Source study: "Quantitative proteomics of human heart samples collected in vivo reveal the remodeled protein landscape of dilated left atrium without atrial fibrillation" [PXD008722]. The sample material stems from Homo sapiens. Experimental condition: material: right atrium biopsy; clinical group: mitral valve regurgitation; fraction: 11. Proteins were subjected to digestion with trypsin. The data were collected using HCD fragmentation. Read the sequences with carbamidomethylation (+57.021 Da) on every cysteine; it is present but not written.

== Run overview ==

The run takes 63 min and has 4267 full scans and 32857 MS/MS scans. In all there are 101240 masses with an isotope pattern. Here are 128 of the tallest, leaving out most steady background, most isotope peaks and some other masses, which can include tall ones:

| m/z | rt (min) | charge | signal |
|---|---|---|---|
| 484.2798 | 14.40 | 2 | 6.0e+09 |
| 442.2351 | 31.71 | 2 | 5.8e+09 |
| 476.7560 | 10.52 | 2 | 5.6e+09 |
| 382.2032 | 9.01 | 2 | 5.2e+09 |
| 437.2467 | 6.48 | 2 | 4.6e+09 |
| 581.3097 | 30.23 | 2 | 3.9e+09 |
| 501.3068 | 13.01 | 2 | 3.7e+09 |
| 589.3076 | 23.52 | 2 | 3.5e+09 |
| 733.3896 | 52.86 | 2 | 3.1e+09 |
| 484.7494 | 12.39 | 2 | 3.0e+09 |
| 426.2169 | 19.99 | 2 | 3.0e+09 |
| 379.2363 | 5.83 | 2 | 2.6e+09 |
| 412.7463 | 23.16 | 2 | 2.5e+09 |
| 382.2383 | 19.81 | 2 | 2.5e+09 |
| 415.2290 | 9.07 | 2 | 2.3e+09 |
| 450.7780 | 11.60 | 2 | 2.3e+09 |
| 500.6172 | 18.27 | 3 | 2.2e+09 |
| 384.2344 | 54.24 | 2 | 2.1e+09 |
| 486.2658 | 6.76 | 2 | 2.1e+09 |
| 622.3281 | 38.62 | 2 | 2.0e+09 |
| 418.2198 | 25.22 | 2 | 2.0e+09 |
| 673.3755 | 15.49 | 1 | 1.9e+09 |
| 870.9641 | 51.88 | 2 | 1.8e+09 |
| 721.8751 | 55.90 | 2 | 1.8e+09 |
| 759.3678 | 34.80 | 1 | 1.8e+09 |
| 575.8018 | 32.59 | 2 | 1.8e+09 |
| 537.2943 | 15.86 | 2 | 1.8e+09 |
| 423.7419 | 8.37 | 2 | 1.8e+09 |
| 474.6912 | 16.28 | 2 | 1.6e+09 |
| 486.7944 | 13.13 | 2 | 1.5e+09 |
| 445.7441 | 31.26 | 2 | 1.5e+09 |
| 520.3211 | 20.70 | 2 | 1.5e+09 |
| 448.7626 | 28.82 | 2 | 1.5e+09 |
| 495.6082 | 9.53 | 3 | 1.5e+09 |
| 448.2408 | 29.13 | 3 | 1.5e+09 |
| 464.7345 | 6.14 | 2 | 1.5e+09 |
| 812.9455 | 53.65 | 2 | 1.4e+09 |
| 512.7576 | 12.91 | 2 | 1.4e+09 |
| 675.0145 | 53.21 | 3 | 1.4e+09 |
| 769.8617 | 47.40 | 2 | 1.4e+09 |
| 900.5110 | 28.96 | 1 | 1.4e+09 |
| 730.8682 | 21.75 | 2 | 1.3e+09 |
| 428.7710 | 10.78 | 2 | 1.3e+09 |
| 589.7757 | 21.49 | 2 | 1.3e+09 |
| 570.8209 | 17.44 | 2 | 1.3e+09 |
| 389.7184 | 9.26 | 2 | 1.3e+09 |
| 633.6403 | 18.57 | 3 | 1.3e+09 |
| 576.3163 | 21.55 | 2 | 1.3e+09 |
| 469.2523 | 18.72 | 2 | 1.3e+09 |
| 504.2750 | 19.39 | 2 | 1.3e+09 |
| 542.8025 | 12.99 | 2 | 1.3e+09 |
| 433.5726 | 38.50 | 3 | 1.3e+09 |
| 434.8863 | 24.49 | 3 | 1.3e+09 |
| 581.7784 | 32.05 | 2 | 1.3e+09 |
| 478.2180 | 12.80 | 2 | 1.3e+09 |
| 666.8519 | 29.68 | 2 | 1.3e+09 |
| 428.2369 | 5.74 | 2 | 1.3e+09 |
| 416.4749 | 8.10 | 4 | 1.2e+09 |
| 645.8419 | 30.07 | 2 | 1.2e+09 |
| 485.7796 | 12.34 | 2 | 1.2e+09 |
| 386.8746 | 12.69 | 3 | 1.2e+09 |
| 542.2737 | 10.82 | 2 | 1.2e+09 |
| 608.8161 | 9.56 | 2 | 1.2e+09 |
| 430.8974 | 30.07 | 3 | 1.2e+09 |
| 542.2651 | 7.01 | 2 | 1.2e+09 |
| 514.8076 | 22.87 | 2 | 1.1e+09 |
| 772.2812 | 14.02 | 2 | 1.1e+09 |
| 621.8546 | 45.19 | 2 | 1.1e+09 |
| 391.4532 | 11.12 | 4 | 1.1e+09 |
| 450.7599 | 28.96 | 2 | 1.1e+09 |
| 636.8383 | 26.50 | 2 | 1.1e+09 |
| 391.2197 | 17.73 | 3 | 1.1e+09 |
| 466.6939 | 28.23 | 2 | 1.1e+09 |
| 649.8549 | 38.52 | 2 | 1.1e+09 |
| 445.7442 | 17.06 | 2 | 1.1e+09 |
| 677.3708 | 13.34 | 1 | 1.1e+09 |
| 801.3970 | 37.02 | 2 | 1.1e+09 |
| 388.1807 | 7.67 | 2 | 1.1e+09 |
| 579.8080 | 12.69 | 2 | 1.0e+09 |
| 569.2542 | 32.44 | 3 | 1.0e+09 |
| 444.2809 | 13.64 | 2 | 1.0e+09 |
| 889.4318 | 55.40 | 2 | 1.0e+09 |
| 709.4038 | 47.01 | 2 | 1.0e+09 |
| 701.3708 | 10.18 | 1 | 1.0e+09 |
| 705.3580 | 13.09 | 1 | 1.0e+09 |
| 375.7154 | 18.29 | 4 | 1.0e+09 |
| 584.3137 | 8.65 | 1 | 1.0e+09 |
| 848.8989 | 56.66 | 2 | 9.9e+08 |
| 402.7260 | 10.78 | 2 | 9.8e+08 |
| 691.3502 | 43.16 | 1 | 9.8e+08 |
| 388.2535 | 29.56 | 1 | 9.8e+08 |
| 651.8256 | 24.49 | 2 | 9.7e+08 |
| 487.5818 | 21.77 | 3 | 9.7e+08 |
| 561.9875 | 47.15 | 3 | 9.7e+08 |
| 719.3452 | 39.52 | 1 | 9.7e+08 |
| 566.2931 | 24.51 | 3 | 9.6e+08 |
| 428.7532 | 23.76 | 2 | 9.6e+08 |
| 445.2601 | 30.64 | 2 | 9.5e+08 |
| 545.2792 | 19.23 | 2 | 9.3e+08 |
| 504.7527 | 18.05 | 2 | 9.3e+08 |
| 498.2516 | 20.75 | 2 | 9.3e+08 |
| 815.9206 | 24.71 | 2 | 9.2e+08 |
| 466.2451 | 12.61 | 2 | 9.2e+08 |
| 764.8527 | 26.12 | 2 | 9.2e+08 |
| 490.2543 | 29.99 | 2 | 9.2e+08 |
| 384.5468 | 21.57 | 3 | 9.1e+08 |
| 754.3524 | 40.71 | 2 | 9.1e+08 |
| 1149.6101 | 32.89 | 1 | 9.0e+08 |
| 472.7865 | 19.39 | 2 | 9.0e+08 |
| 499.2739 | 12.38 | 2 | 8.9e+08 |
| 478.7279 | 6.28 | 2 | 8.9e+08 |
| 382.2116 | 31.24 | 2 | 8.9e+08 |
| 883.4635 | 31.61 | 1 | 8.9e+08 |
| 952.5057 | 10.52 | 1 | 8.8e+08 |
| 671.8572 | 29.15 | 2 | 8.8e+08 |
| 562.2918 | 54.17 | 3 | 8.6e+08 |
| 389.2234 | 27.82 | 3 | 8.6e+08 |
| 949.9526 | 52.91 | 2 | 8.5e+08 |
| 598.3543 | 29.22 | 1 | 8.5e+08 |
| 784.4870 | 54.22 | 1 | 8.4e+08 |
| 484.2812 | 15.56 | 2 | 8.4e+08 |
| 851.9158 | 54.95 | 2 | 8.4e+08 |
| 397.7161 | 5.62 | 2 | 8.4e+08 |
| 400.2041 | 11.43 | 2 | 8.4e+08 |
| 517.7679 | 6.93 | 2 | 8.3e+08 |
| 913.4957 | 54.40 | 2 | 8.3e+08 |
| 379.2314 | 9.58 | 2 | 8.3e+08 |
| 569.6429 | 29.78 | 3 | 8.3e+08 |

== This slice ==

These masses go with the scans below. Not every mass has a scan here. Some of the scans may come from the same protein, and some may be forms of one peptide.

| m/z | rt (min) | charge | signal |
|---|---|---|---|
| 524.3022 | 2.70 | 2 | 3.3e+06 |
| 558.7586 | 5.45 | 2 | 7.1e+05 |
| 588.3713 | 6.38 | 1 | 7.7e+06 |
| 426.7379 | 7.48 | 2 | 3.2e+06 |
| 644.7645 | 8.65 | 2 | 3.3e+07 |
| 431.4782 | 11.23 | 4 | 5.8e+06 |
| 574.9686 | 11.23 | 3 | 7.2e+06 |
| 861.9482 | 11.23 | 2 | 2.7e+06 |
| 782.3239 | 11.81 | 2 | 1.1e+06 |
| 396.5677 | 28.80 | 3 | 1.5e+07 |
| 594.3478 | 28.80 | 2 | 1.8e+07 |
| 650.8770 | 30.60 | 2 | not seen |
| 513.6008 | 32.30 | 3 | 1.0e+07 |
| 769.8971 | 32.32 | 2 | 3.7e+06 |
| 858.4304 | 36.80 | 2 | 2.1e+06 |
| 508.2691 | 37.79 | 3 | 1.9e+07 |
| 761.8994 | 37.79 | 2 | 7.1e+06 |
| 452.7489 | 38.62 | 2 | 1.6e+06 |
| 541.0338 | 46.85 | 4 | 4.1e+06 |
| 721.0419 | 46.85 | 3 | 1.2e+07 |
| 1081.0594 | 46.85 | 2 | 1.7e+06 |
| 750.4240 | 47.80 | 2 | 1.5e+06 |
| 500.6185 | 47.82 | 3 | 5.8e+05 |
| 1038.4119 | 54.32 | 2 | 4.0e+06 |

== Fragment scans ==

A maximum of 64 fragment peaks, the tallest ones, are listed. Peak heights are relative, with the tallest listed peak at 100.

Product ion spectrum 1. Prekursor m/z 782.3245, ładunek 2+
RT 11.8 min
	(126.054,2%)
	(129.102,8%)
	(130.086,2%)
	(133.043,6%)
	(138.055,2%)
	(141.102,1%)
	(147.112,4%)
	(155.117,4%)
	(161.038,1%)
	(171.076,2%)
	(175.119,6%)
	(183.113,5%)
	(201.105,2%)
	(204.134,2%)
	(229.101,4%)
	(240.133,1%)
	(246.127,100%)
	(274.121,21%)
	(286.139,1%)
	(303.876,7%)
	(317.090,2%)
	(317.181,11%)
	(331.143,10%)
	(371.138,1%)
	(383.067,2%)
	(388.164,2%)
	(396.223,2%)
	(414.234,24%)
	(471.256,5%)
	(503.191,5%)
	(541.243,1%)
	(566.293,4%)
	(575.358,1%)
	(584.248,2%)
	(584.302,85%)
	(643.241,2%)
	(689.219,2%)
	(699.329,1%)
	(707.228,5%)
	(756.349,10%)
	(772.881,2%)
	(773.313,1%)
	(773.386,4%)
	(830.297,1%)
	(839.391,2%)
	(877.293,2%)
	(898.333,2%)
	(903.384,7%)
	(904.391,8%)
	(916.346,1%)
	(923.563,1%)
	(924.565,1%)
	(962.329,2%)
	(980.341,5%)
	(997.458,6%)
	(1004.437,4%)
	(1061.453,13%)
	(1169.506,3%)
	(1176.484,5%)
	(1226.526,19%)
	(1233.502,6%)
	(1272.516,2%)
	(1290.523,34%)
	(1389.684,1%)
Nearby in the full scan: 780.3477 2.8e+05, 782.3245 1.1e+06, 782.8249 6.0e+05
Marked peaks: y1 147.11 | y2 204.13 | y3 317.18 | y4 414.23 | y5 471.26 | y6 584.30 | y7 699.33 | y8 756.35 | y9 903.38 | y10 1004.44 | y11 1061.45 | y12 1176.48 | y13 1233.50 | y14 1290.52 | b2 274.12 | b3 331.14 | b4 388.16 | b5 503.19 | b10 980.34 | y1-H2O 129.10 | y1-NH3 130.09 | y4-H2O 396.22 | y9-CH4SO 839.39 | y11-CH4SO 997.46 | y13-CH4SO 1169.51 | y14-CH4SO 1226.53 | y14-H2O 1272.52 | b10-CH4SO 916.35 | b10-H2O 962.33 | a1 133.04 | a2 246.13 | prec-H2O^2+ 773.31 | int(P[Oxidation]G) 171.08
Peptide call: CIGGDGTM[Oxidation]GDP[Oxidation]GPP[Oxidation]GK 90%
From: Collagen alpha-6(VI) chain (COL6A6, A6NMZ7)

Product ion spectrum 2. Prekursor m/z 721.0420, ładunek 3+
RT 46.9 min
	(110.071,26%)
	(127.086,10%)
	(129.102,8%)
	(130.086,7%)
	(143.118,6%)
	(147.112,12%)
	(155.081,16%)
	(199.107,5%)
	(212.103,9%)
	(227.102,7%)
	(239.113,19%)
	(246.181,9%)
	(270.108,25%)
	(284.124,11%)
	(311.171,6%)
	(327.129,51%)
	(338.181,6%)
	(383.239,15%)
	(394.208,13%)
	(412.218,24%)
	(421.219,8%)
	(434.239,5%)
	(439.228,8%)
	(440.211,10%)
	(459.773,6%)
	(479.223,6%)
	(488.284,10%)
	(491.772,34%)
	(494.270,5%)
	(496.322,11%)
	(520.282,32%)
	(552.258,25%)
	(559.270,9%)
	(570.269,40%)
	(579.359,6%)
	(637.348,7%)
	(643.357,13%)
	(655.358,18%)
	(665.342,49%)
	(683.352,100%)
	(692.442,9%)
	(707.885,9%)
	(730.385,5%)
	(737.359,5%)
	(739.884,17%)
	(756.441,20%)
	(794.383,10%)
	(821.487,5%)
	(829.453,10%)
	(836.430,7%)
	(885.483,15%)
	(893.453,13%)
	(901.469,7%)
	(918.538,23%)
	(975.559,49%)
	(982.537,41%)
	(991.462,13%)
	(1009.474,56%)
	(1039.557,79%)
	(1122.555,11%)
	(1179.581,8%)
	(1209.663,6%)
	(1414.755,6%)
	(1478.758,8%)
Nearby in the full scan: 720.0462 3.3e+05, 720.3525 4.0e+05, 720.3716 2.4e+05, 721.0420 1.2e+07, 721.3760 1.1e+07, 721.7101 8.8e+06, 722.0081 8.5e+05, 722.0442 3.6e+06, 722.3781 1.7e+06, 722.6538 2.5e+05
Marked peaks: y1 147.11 | y2 246.18 | y3 383.24 | y4 496.32 | y5 643.36 | y6 756.44 | y7 885.48 | y8 982.54 | y8^2+ 491.77 | y9 1039.56 | y9^2+ 520.28 | y11 1209.66 | y14 1478.76 | y14^2+ 739.88 | b2 239.11 | b3 338.18 | b4 439.23 | b5 570.27 | b6 683.35 | b10 1009.47 | b11 1122.56 | b12 1179.58 | y1-H2O 129.10 | y1-NH3 130.09 | y5-CH4SO 579.36 | y6-CH4SO 692.44 | y7-CH4SO 821.49 | y7-H2O^2+ 434.24 | y8-CH4SO 918.54 | y8-CH4SO^2+ 459.77 | y9-CH4SO 975.56 | y9-CH4SO^2+ 488.28 | y14-CH4SO 1414.76 | y14-CH4SO^2+ 707.89 | b4-H2O 421.22 | b5-H2O 552.26 | b6-H2O 665.34 | b10-H2O 991.46 | a6 655.36 | int(PG-CO) 127.09 | int(PG) 155.08 | int(PE-CO) 199.11 | int(PE) 227.10 | int(PGD) 270.11 | int(GPE) 284.12 | int(PGDG) 327.13 | int(PGDGI) 440.21 | int(PELM[Oxidation]LH) 737.36 | Imm-H 110.07
Peptide call: HTVTMIPGDGIGPELM[Oxidation]LHVK 99%
From: Isocitrate dehydrogenase [NAD] subunit gamma, mitochondrial (IDH3G, P51553)

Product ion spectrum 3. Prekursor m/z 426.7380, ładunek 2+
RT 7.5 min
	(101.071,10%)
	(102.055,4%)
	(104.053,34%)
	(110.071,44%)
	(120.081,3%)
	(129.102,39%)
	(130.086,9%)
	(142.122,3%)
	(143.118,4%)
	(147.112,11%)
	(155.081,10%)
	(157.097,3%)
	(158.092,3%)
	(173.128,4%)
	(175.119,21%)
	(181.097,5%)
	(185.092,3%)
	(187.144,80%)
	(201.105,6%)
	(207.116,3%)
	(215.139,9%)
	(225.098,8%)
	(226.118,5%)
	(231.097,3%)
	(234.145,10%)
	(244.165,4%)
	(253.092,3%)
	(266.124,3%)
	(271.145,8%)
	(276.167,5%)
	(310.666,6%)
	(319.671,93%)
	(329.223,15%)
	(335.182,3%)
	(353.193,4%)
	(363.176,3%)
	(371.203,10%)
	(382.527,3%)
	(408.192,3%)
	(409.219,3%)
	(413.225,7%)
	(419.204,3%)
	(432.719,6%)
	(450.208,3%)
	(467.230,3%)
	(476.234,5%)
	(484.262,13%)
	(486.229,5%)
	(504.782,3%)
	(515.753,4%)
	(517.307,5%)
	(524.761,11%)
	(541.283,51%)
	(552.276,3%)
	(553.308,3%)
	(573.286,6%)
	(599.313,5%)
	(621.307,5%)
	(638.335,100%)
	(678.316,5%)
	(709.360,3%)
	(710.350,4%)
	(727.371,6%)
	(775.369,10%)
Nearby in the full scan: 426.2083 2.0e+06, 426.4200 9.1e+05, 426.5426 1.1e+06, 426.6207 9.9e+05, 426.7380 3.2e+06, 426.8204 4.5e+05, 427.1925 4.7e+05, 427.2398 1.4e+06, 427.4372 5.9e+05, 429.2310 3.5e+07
Marked peaks: y1 175.12 | y2 276.17 | y3 413.23 | y4 484.26 | y5 541.28 | y5^2+ 271.15 | y6 638.34 | y6^2+ 319.67 | b2 215.14 | y1-NH3 158.09 | y6-NH3 621.31 | y6-H2O^2+ 310.67 | a2 187.14 | int(PG) 155.08 | int(PGA) 226.12 | int(GAH) 266.12 | int(PGAH) 363.18 | Imm-H 110.07
Peptide call: TLPGAHTR 99%
From: Collagen alpha-6(VI) chain (COL6A6, A6NMZ7)
Likely interfering peptide: MPPSHQLDHSK, 3+, precursor 426.21. Ions: y1 147.11 | y2 234.15 | y3 371.20 | y4 486.23 | y5 599.31 | y6 727.37

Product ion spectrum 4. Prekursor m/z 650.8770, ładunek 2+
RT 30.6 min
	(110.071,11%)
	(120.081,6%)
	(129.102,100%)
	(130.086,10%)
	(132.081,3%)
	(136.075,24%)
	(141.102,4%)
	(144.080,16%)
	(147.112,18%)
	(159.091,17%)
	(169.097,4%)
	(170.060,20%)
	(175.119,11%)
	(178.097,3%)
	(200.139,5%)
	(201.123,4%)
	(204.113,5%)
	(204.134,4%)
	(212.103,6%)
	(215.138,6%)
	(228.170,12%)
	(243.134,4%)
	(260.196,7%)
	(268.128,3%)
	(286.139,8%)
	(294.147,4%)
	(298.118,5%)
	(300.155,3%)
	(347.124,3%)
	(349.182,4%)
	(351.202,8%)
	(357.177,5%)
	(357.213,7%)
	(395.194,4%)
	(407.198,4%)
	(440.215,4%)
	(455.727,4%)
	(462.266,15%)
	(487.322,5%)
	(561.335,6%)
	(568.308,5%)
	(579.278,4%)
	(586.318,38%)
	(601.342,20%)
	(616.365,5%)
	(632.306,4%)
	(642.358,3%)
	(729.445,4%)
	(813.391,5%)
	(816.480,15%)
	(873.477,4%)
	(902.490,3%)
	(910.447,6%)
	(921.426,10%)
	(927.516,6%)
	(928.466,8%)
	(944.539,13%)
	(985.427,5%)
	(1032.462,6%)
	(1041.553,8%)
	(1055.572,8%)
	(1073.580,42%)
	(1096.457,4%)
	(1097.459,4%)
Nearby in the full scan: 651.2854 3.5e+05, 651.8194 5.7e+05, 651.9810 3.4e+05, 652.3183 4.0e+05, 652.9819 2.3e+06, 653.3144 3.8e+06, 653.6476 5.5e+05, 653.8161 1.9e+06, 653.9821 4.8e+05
Marked peaks: y1 147.11 | y2 260.20 | y4 487.32 | y5 616.37 | y6 729.45 | y7 816.48 | y8 944.54 | y9 1073.58 | y10^2+ 601.34 | b2 228.17 | b3 357.21 | b8 928.47 | b9 1041.55 | y1-H2O 129.10 | y1-NH3 130.09 | y8-NH3 927.52 | y9-H2O 1055.57 | prec-NH3^2+ 642.36 | int(LEN) 357.18
Peptide call: VKEQSLENLIK 99%
From: Diphthine methyl ester synthase (DPH5, Q9H2P9)

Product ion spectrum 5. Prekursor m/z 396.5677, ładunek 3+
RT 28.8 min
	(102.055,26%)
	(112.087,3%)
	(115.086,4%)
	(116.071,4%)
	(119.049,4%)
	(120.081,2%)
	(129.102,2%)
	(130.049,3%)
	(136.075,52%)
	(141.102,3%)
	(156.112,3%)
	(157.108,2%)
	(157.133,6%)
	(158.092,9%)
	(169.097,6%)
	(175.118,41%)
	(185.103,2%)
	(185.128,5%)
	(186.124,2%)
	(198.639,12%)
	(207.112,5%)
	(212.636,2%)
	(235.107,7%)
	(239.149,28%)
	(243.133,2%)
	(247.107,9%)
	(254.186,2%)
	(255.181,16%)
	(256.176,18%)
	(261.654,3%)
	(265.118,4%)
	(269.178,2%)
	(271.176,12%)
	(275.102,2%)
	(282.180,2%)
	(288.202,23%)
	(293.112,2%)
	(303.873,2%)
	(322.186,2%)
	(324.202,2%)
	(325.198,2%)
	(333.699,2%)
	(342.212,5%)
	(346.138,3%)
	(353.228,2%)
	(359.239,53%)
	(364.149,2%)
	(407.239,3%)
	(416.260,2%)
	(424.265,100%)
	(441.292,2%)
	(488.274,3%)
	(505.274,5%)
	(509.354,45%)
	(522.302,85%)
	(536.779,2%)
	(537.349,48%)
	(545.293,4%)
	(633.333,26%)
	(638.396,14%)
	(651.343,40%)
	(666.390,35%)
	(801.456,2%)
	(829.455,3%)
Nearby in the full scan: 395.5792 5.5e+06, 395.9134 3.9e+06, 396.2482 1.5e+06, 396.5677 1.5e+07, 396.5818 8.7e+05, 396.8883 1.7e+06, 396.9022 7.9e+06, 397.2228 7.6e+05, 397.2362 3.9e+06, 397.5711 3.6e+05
Marked peaks: y1 175.12 | y2 288.20 | y3 359.24 | y4 522.30 | y4^2+ 261.65 | y5 651.34 | b2 256.18 | b3 353.23 | b4 424.27 | b4^2+ 212.64 | b5 537.35 | b5^2+ 269.18 | b6 666.39 | b6^2+ 333.70 | b7 829.46 | y1-H2O 157.11 | y1-NH3 158.09 | y2-NH3 271.18 | y3-NH3 342.21 | y4-NH3 505.27 | y5-H2O 633.33 | b2-NH3 239.15 | b4-NH3 407.24 | a5 509.35 | a6 638.40 | a7 801.46 | int(PA-CO) 141.10 | int(AI-CO) 157.13 | int(PA) 169.10 | int(AI) 185.13 | int(YA-CO) 207.11 | int(YA) 235.11 | int(IE) 243.13 | int(EY-CO) 265.12 | int(EY-H2O) 275.10 | int(PAI) 282.18 | int(EY) 293.11 | int(RPA) 325.20 | int(EYA-H2O) 346.14 | int(EYA) 364.15 | Imm-E 102.06 | Imm-R-NH3 112.09 | Imm-Y 136.08
Peptide call: VRPAIEYALR 99%
From: Atrial natriuretic peptide receptor 3 (NPR3, P17342)

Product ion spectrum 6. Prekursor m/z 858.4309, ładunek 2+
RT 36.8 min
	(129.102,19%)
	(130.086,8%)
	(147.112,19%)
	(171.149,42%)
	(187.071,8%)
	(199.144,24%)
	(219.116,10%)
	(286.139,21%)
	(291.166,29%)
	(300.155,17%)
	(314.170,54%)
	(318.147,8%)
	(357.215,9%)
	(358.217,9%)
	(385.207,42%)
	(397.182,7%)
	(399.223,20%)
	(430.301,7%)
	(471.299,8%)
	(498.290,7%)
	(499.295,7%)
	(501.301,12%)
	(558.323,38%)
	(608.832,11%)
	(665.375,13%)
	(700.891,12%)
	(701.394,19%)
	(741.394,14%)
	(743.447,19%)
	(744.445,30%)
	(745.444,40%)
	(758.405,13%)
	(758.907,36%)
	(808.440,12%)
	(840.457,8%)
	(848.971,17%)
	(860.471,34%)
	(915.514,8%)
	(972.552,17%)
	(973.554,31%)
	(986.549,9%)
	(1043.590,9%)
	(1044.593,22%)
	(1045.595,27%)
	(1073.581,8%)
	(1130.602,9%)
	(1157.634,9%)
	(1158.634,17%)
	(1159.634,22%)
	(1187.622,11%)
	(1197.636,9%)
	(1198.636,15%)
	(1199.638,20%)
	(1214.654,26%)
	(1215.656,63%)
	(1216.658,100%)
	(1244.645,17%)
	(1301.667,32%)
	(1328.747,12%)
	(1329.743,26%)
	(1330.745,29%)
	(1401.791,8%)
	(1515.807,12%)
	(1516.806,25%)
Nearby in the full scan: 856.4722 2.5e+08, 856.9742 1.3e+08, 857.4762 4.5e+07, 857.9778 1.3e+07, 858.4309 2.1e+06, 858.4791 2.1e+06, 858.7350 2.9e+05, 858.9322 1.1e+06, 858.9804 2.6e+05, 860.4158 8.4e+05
Marked peaks: y1 147.11 | y4 430.30 | y8 915.51 | y9 986.55 | y10 1073.58 | y11 1130.60 | y12 1187.62 | y13 1244.65 | y14 1301.67 | y1-H2O 129.10 | y1-NH3 130.09 | b6-H2O 397.18
Peptide call: AAGSGAGGGGSAEQLDALVK 90%
From: Glutaredoxin-related protein 5, mitochondrial (GLRX5, Q86SX6)

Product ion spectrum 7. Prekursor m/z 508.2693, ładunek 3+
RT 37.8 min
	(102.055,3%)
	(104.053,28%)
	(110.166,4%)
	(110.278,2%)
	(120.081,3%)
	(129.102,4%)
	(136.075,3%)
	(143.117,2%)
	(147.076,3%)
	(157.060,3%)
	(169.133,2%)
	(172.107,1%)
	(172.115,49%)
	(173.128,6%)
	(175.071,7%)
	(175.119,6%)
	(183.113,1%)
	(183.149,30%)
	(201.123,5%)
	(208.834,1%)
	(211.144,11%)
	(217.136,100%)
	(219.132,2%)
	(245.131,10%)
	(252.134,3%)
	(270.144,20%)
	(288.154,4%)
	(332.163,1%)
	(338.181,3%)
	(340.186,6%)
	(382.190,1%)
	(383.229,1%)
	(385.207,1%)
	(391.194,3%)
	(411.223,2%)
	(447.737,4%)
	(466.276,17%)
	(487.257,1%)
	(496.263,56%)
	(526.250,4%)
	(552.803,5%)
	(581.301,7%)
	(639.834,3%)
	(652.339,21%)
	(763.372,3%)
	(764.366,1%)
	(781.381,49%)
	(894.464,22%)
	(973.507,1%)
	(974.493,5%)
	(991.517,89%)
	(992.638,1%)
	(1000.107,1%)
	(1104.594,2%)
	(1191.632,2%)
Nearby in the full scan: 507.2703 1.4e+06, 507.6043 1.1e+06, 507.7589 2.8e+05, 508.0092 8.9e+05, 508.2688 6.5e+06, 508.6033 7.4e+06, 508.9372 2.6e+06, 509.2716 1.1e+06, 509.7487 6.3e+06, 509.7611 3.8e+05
Marked peaks: y1 175.12 | y2 338.18 | y3 466.28 | y4 581.30 | y5 652.34 | y6 781.38 | y6^2+ 391.19 | y7 894.46 | y7^2+ 447.74 | y8 991.52 | y8^2+ 496.26 | y9 1104.59 | y9^2+ 552.80 | y10 1191.63 | y11^2+ 639.83 | b2 245.13 | b3 332.16 | y6-H2O 763.37 | y6-H2O^2+ 382.19 | y8-H2O 973.51 | y8-NH3 974.49 | y8-H2O^2+ 487.26 | a2 217.14 | int(SS-CO) 147.08 | int(SS-H2O) 157.06 | int(IS-CO) 173.13 | int(SS) 175.07 | int(IS-H2O) 183.11 | int(LP-CO) 183.15 | int(IS) 201.12 | int(LP) 211.14 | int(ISS-H2O) 270.14 | int(ISS) 288.15 | int(PIE) 340.19 | int(SSLP) 385.21 | int(PIEA) 411.22 | int(PIEAD) 526.25 | Imm-E 102.06 | Imm-M 104.05 | Imm-Y 136.08
Peptide call: MISSLPIEADKYR 99%
From: Collagen alpha-6(VI) chain (COL6A6, A6NMZ7)

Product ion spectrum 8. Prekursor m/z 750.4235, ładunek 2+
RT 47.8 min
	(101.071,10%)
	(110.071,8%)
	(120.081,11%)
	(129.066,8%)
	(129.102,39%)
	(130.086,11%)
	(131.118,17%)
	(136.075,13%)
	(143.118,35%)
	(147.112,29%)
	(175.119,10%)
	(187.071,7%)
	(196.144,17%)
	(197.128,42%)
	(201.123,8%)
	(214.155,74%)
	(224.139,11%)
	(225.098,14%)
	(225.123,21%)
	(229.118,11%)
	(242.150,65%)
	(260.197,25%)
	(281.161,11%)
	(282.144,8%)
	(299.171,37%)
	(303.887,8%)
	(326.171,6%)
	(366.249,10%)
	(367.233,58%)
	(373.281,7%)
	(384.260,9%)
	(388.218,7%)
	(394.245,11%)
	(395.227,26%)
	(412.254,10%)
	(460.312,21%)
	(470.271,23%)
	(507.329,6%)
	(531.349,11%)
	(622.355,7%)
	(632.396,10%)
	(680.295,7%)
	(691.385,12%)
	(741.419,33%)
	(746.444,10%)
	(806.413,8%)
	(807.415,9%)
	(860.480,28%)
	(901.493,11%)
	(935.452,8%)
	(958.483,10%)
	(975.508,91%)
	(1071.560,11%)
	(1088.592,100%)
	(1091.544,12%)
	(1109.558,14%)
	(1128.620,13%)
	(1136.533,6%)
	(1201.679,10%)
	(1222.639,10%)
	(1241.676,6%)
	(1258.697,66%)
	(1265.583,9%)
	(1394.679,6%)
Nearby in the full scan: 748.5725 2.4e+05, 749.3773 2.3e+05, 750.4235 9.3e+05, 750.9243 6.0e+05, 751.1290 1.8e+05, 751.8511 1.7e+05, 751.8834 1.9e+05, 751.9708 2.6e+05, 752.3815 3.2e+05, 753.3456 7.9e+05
Marked peaks: y1 147.11 | y2 260.20 | y3 373.28 | y4 460.31 | y5 531.35 | y6 632.40 | y7 746.44 | y8 860.48 | y9 975.51 | y10 1088.59 | y11 1201.68 | y12 1258.70 | b2 242.15 | b3 299.17 | b4 412.25 | y1-H2O 129.10 | y1-NH3 130.09 | y9-NH3 958.48 | y10-NH3 1071.56 | y12-NH3 1241.68 | b2-H2O 224.14 | b2-NH3 225.12 | b3-H2O 281.16 | b3-NH3 282.14 | b4-H2O 394.25 | b4-NH3 395.23 | b5-H2O 507.33 | b6-H2O 622.36 | b11-H2O 1109.56 | b12-H2O 1222.64 | a1 101.07 | a2 214.16 | a4 384.26 | prec-H2O^2+ 741.42 | int(SI) 201.12 | int(ID) 229.12
Peptide call: QLGIIDNNTASILK 99%
From: Dystonin (DST, Q03001)

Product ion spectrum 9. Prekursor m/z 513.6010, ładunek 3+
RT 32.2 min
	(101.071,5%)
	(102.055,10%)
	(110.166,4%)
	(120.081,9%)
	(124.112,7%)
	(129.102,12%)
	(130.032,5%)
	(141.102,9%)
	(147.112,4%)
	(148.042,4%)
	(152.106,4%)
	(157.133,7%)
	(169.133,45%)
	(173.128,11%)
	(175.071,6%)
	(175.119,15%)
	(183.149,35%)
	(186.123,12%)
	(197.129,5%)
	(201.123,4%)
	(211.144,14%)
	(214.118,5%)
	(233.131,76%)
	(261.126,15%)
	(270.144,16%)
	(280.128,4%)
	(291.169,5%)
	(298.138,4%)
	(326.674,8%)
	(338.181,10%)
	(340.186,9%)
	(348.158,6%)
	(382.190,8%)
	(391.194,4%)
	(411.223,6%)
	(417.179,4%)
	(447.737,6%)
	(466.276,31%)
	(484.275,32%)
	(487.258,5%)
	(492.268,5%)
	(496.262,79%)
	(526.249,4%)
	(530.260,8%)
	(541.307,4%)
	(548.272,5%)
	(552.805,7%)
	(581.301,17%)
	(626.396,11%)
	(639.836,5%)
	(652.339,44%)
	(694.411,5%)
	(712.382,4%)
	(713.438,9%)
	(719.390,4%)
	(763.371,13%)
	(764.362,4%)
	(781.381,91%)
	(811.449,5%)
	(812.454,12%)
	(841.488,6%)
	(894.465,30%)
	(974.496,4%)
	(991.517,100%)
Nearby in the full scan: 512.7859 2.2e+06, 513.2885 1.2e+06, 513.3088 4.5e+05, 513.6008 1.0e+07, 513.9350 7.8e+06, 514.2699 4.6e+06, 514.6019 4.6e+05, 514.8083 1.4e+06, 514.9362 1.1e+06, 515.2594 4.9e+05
Relative to scan 7, the neutral mass is about 16.00 Da heavier. Recurring here: scan 7's y6, y6^2+, y7, y7^2+, y8, y8^2+, y9^2+ and y11^2+. Moved by the same mass: that scan's b2 to 261.13, b3 to 348.16.
Marked peaks: y1 175.12 | y2 338.18 | y3 466.28 | y4 581.30 | y5 652.34 | y5^2+ 326.67 | y6 781.38 | y6^2+ 391.19 | y7 894.47 | y7^2+ 447.74 | y8 991.52 | y8^2+ 496.26 | y9^2+ 552.81 | y11^2+ 639.84 | b2 261.13 | b3 348.16 | b5 548.27 | y6-H2O 763.37 | y6-NH3 764.36 | y6-H2O^2+ 382.19 | y8-NH3 974.50 | y8-H2O^2+ 487.26 | b2-CH4SO 197.13 | b4-H2O 417.18 | b5-CH4SO 484.28 | b5-H2O 530.26 | b7-CH4SO 694.41 | a2 233.13 | prec-CH4SO^3+ 492.27 | int(IS-CO) 173.13 | int(SS) 175.07 | int(LP-CO) 183.15 | int(IS) 201.12 | int(LP) 211.14 | int(PIE) 340.19 | int(PIEA) 411.22 | int(PIEAD) 526.25 | Imm-E 102.06
Peptide call: M[Oxidation]ISSLPIEADKYR 99%
From: Collagen alpha-6(VI) chain (COL6A6, A6NMZ7)

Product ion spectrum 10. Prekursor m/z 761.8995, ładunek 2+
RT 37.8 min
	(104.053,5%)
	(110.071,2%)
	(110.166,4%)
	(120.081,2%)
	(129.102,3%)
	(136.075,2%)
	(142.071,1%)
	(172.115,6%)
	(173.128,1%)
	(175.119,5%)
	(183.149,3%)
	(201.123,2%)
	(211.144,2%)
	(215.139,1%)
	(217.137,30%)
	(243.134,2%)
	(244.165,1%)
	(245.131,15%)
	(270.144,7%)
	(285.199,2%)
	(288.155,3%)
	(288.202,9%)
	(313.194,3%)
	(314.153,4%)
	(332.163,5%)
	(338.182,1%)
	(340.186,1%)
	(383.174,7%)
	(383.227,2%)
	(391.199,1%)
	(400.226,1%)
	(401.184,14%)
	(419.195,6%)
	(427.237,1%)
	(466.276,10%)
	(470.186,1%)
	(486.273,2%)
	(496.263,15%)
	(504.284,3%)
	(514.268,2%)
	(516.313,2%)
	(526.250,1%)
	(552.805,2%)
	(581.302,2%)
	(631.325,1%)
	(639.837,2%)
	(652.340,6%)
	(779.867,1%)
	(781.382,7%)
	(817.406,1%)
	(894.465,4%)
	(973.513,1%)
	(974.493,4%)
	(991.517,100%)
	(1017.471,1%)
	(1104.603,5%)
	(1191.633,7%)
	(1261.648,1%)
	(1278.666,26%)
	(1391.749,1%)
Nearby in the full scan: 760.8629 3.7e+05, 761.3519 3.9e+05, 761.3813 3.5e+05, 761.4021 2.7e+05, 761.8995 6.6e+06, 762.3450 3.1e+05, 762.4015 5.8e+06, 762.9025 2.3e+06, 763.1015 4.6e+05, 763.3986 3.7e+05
Same neutral mass as scan 7, at another charge and at about the same time. Shared peaks include scan 7's y6, y7, y8, y8^2+, y9, y9^2+, y10 and y11^2+.
Marked peaks: y1 175.12 | y2 338.18 | y3 466.28 | y4 581.30 | y5 652.34 | y6 781.38 | y7 894.47 | y8 991.52 | y8^2+ 496.26 | y9 1104.60 | y9^2+ 552.81 | y10 1191.63 | y11 1278.67 | y11^2+ 639.84 | y12 1391.75 | b2 245.13 | b3 332.16 | b4 419.20 | y8-H2O 973.51 | y8-NH3 974.49 | y11-NH3 1261.65 | y11-NH3^2+ 631.33 | b3-H2O 314.15 | b4-H2O 401.18 | b5-H2O 514.27 | a2 217.14 | a4 391.20 | int(IS-CO) 173.13 | int(LP-CO) 183.15 | int(IS) 201.12 | int(LP) 211.14 | int(IE-CO) 215.14 | int(IE) 243.13 | int(ISS-H2O) 270.14 | int(ISS) 288.16 | int(PIE) 340.19 | int(PIEAD) 526.25 | Imm-M 104.05 | Imm-Y 136.08
Peptide call: MISSLPIEADKYR 99%
From: Collagen alpha-6(VI) chain (COL6A6, A6NMZ7)

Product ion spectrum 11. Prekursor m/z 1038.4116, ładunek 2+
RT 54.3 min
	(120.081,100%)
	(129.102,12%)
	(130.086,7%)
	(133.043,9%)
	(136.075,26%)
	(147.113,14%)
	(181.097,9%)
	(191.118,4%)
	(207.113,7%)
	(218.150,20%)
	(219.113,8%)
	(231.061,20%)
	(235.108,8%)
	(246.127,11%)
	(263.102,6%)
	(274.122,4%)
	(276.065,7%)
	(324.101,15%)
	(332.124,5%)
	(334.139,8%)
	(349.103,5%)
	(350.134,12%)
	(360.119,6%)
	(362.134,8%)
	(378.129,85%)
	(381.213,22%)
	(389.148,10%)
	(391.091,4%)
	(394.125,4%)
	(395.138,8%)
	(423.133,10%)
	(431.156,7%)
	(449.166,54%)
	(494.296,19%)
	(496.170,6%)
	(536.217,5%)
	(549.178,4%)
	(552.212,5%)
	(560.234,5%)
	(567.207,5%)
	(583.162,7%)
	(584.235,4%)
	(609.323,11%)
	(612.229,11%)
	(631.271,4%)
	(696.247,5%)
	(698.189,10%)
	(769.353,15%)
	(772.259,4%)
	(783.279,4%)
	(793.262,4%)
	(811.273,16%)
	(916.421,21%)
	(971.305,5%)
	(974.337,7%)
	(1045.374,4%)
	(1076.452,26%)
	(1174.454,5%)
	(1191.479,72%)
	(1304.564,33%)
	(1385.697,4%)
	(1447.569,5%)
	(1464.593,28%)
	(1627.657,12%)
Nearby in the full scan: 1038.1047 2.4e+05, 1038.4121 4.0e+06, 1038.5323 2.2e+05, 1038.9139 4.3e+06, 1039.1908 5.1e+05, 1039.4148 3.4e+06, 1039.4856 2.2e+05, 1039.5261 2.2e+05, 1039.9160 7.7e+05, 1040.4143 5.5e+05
Marked peaks: y1 147.11 | y2 218.15 | y3 381.21 | y4 494.30 | y5 609.32 | y6 769.35 | y7 916.42 | y8 1076.45 | y9 1191.48 | y10 1304.56 | y11 1464.59 | y12 1627.66 | b2 231.06 | b3 378.13 | b4 449.17 | b5 612.23 | b6 772.26 | y1-H2O 129.10 | y1-NH3 130.09 | y9-NH3 1174.45 | y11-NH3 1447.57 | b3-H2O 360.12 | b4-H2O 431.16 | a3 350.13 | a5 584.24 | int(FA-CO) 191.12 | int(AY-CO) 207.11 | int(FA) 219.11 | int(AY) 235.11 | int(CL-CO) 246.13 | int(DF) 263.10 | int(CL) 274.12 | int(N[Deamidated]C) 276.07 | int(YC) 324.10 | int(DFA) 334.14 | int(CLN[Deamidated]) 389.15 | int(AYC) 395.14 | int(N[Deamidated]CF) 423.13 | int(LN[Deamidated]CF) 536.22 | int(CLN[Deamidated]C) 549.18 | int(YCLN[Deamidated]) 552.21 | int(N[Deamidated]CFC) 583.16 | Imm-F 120.08 | Imm-C(cam) 133.04 | Imm-Y 136.08
Peptide call: DDFAYCLN[Deamidated]CFCDLYAK 99%
From: Four and a half LIM domains protein 2 (FHL2, Q14192)

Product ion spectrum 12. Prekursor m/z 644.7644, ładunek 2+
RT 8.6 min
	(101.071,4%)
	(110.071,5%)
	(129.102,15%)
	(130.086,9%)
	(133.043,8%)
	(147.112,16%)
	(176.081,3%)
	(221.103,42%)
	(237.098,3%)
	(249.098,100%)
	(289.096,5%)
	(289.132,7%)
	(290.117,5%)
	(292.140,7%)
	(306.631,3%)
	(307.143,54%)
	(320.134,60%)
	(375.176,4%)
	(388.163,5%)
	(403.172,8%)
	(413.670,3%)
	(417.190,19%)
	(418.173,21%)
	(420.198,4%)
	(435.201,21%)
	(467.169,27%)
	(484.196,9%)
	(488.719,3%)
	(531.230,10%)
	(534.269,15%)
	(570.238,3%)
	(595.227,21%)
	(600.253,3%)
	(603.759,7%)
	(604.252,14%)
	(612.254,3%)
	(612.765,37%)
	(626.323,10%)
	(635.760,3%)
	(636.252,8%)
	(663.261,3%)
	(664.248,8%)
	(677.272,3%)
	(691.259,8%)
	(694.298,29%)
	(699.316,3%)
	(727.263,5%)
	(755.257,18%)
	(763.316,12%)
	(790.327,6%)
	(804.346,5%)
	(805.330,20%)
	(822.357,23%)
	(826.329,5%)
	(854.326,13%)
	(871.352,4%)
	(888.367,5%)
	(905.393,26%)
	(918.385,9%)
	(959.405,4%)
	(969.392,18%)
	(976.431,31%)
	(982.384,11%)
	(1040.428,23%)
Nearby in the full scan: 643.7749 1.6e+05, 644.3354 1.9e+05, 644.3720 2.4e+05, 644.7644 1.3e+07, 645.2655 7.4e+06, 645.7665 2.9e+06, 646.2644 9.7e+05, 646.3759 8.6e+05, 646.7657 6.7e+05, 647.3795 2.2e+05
Marked peaks: y1 147.11 | y2 307.14 | y3 435.20 | y4 534.27 | y5 694.30 | y6 822.36 | y7 969.39 | y8 1040.43 | b2 249.10 | b3 320.13 | b4 467.17 | b5 595.23 | b6 755.26 | b7 854.33 | b8 982.38 | y1-H2O 129.10 | y1-NH3 130.09 | y2-H2O 289.13 | y2-NH3 290.12 | y3-H2O 417.19 | y3-NH3 418.17 | y5-NH3 677.27 | y6-NH3 805.33 | y6-NH3^2+ 403.17 | y7-CH4SO 905.39 | y8-CH4SO 976.43 | b5-CH4SO 531.23 | b6-CH4SO 691.26 | b7-CH4SO 790.33 | b8-CH4SO 918.39 | a2 221.10 | a3 292.14 | a6 727.26 | a7 826.33 | prec-CH4SO^2+ 612.77 | prec-H2O^2+ 635.76 | prec-NH3^2+ 636.25 | int(QC) 289.10 | int(QCV) 388.16 | int(HAM[Oxidation]Q) 484.20 | Imm-Q 101.07 | Imm-H 110.07 | Imm-C(cam) 133.04
Peptide call: [Gln->pyro-Glu]-QHAM[Oxidation]QCVQCK 99%
From: Four and a half LIM domains protein 2 (FHL2, Q14192)

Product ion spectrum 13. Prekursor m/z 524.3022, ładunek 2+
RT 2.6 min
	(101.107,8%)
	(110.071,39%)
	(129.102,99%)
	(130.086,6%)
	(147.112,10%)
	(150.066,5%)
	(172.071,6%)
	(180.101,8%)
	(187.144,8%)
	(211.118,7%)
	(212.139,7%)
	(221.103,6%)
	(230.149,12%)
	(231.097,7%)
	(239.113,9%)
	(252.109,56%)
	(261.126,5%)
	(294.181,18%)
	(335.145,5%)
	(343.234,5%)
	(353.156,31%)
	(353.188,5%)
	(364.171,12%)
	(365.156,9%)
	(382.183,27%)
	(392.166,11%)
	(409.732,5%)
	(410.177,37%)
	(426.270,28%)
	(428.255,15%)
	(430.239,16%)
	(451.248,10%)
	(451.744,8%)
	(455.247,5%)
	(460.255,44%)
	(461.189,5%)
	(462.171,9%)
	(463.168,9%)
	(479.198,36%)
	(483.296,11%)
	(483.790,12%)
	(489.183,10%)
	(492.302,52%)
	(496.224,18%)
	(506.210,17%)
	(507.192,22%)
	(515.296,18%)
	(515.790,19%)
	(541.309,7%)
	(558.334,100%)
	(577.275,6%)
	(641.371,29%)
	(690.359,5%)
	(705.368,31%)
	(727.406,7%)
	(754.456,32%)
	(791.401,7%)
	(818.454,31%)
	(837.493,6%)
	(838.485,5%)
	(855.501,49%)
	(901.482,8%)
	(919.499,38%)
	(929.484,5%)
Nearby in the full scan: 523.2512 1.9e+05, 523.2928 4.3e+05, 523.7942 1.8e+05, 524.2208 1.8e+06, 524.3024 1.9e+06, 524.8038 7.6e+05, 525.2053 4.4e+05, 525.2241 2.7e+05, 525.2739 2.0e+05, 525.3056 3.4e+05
Marked peaks: y1 147.11 | y5 558.33 | y6 705.37 | y6^2+ 353.19 | y7 818.45 | y7^2+ 409.73 | y8 919.50 | y8^2+ 460.26 | b2 230.15 | b3 343.23 | b8 901.48 | b8^2+ 451.25 | y1-H2O 129.10 | y1-NH3 130.09 | y5-NH3 541.31 | y6-CH4SO 641.37 | y7-CH4SO 754.46 | y8-CH4SO 855.50 | y8-CH4SO^2+ 428.26 | y8-NH3^2+ 451.74 | b2-H2O 212.14 | b4-CH4SO 426.27 | b8-CH4SO 837.49 | a1 101.11 | prec-CH4SO^2+ 492.30 | prec-H2O^2+ 515.30 | prec-NH3^2+ 515.79
Peptide call: KTIM[Oxidation]PGTRK 99%
From: Four and a half LIM domains protein 2 (FHL2, Q14192)

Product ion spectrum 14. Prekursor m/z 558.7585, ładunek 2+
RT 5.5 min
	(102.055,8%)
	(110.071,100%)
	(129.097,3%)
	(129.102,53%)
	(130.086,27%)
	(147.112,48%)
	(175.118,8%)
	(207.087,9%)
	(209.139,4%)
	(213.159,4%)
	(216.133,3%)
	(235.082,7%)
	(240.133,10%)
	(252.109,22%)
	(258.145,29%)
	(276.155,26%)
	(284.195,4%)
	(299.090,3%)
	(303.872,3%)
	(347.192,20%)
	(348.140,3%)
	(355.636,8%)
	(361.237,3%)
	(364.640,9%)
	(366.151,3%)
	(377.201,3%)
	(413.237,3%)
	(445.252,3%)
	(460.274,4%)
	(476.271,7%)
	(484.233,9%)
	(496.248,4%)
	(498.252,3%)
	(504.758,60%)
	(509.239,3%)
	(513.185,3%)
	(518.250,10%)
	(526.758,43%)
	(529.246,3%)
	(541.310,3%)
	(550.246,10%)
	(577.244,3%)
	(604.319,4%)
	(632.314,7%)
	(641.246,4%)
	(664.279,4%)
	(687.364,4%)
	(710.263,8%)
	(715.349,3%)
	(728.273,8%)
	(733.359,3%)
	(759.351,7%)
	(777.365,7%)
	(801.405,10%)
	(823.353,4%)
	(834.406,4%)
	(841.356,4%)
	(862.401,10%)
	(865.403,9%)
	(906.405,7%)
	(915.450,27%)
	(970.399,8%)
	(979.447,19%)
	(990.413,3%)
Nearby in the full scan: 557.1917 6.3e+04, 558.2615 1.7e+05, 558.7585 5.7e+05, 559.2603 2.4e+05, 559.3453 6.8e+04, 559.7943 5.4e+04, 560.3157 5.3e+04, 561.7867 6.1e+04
Marked peaks: y1 147.11 | y2 276.16 | y4 476.27 | y5 604.32 | y7 865.40 | y8 979.45 | b2 252.11 | b3 366.15 | b4 513.19 | b5 641.25 | b6 728.27 | b6^2+ 364.64 | b7 841.36 | b8 970.40 | y1-H2O 129.10 | y1-NH3 130.09 | y2-H2O 258.15 | y6-CH4SO 687.36 | y6-H2O 733.36 | y7-CH4SO 801.41 | y8-CH4SO 915.45 | b2-NH3 235.08 | b3-H2O 348.14 | b5-CH4SO 577.24 | b6-CH4SO 664.28 | b6-H2O 710.26 | b6-H2O^2+ 355.64 | b7-CH4SO 777.37 | b7-H2O 823.35 | b8-CH4SO 906.41 | prec-CH4SO^2+ 526.76 | prec-NH3^2+ 550.25 | Imm-E 102.06 | Imm-H 110.07
Peptide call: HNNM[Oxidation]QSLEK 99%
From: Serine palmitoyltransferase 2 (SPTLC2, O15270)

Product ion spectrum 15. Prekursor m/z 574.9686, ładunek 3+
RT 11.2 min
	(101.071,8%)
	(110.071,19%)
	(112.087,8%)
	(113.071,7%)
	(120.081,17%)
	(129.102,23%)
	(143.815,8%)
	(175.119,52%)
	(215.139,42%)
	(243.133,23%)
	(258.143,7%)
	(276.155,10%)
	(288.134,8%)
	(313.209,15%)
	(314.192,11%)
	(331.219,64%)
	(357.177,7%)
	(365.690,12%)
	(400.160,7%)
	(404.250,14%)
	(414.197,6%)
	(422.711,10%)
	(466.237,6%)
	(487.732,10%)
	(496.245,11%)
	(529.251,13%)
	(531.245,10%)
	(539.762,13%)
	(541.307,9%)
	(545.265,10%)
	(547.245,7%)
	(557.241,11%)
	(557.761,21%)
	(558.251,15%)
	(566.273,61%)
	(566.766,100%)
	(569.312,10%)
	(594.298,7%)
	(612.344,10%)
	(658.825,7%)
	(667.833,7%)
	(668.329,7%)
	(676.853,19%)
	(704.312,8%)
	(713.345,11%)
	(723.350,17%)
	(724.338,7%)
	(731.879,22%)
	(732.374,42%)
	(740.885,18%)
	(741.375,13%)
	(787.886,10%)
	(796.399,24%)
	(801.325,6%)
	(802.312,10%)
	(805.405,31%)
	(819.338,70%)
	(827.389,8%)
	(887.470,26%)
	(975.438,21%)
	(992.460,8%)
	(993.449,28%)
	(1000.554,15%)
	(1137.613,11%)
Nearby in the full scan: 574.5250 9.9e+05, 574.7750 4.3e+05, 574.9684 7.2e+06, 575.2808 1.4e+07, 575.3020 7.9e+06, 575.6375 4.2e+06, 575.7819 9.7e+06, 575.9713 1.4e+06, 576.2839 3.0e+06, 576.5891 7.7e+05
Marked peaks: y2 276.16 | y3 404.25 | y4 541.31 | y5 612.34 | y7 887.47 | y8 1000.55 | y9 1137.61 | y9^2+ 569.31 | y11^2+ 676.85 | y12^2+ 740.89 | y13^2+ 805.41 | b2 243.13 | y1-H2O 129.10 | y2-H2O 258.14 | y12-H2O^2+ 731.88 | y12-NH3^2+ 732.37 | y13-H2O^2+ 796.40 | a2 215.14 | int(SQHL) 466.24 | Imm-Q 101.07 | Imm-H 110.07 | Imm-F 120.08
Peptide call: IEQSQHLFQAHKEK 99%
From: Arfaptin-1 (ARFIP1, P53367)
Likely interfering peptide: ASFNHFDRR, 2+, precursor 575.28. Ions: y1 175.12 | y2 331.22 | b5 557.24 | b6 704.31 | b7 819.34 | b8 975.44

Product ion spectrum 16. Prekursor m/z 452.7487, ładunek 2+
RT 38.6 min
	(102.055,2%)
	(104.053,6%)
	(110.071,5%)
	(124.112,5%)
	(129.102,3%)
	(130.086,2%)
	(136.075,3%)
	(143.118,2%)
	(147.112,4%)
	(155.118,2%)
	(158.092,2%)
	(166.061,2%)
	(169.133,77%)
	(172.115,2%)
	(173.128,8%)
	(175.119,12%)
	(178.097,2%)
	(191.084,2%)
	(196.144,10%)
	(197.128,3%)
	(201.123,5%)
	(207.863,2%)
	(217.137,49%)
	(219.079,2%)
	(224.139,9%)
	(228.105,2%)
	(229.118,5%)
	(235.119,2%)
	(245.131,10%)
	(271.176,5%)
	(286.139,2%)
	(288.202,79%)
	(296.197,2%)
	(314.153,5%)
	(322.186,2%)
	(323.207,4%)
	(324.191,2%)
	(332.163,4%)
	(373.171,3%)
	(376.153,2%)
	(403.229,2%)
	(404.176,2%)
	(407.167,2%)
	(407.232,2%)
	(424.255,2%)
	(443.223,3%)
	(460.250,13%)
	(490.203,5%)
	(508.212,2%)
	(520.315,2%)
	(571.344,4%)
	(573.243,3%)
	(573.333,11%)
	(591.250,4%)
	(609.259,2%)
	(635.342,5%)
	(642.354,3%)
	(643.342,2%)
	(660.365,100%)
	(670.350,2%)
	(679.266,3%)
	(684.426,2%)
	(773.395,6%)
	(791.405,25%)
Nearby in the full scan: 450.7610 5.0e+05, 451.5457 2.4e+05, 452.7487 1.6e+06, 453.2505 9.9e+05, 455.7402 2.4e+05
Marked peaks: y1 175.12 | y2 288.20 | y3 403.23 | y4 460.25 | y5 573.33 | y6 660.37 | y7 791.41 | b2 245.13 | b3 332.16 | y1-NH3 158.09 | y2-NH3 271.18 | y4-NH3 443.22 | y6-H2O 642.35 | y6-NH3 643.34 | y7-H2O 773.40 | b3-H2O 314.15 | a2 217.14 | int(SL-CO) 173.13 | int(MS-CO) 191.08 | int(SL) 201.12 | int(MS) 219.08 | int(DI) 229.12 | int(LGD) 286.14 | int(SLGD) 373.17 | Imm-M 104.05
Peptide call: LMSLGDIR 99%
From: Dystonin (DST, Q03001)

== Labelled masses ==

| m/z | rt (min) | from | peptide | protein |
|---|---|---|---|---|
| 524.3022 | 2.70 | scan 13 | KTIM[Oxidation]PGTRK | FHL2 |
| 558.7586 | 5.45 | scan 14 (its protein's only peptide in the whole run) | HNNM[Oxidation]QSLEK | SPTLC2 (rests on one peptide) |
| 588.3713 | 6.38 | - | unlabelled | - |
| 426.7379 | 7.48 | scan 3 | TLPGAHTR | COL6A6 |
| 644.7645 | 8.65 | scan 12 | [Gln->pyro-Glu]-QHAM[Oxidation]QCVQCK | FHL2 |
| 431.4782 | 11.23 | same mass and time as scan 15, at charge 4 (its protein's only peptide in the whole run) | IEQSQHLFQAHKEK | ARFIP1 (rests on one peptide) |
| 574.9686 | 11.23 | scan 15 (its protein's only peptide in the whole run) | IEQSQHLFQAHKEK | ARFIP1 (rests on one peptide) |
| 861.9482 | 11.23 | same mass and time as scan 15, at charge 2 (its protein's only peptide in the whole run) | IEQSQHLFQAHKEK | ARFIP1 (rests on one peptide) |
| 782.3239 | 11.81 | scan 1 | CIGGDGTM[Oxidation]GDP[Oxidation]GPP[Oxidation]GK | COL6A6 |
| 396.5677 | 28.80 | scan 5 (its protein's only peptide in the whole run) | VRPAIEYALR | NPR3 (rests on one peptide) |
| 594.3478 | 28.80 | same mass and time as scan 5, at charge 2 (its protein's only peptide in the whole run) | VRPAIEYALR | NPR3 (rests on one peptide) |
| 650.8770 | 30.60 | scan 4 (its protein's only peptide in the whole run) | VKEQSLENLIK | DPH5 (rests on one peptide) |
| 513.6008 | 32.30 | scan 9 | M[Oxidation]ISSLPIEADKYR | COL6A6 |
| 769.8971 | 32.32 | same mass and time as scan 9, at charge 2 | M[Oxidation]ISSLPIEADKYR | COL6A6 |
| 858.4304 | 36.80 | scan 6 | AAGSGAGGGGSAEQLDALVK | GLRX5 |
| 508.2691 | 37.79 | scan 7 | MISSLPIEADKYR | COL6A6 |
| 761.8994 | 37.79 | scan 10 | MISSLPIEADKYR | COL6A6 |
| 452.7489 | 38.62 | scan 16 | LMSLGDIR | DST |
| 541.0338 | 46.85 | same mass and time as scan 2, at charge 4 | HTVTMIPGDGIGPELM[Oxidation]LHVK | IDH3G |
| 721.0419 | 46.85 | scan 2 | HTVTMIPGDGIGPELM[Oxidation]LHVK | IDH3G |
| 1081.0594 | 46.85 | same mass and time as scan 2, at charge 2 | HTVTMIPGDGIGPELM[Oxidation]LHVK | IDH3G |
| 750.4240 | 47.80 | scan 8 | QLGIIDNNTASILK | DST |
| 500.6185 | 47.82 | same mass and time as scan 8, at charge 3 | QLGIIDNNTASILK | DST |
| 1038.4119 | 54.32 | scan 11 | DDFAYCLN[Deamidated]CFCDLYAK | FHL2 |

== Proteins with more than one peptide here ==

- Scans 1, 3, 7, 9 and 10: 3 peptides of Collagen alpha-6(VI) chain (COL6A6, A6NMZ7). These scans cover residues 53-65, 1390-1405 and 1857-1864 of its 2263 residues.
- Scans 8 and 16: 2 peptides of Dystonin (DST, Q03001). These scans cover residues 1915-1928 and 5851-5858 of its 7570 residues.
- Scans 11, 12 and 13: 3 peptides of Four and a half LIM domains protein 2 (FHL2, Q14192). These scans cover residues 106-114, 157-166 and 204-219 of its 279 residues.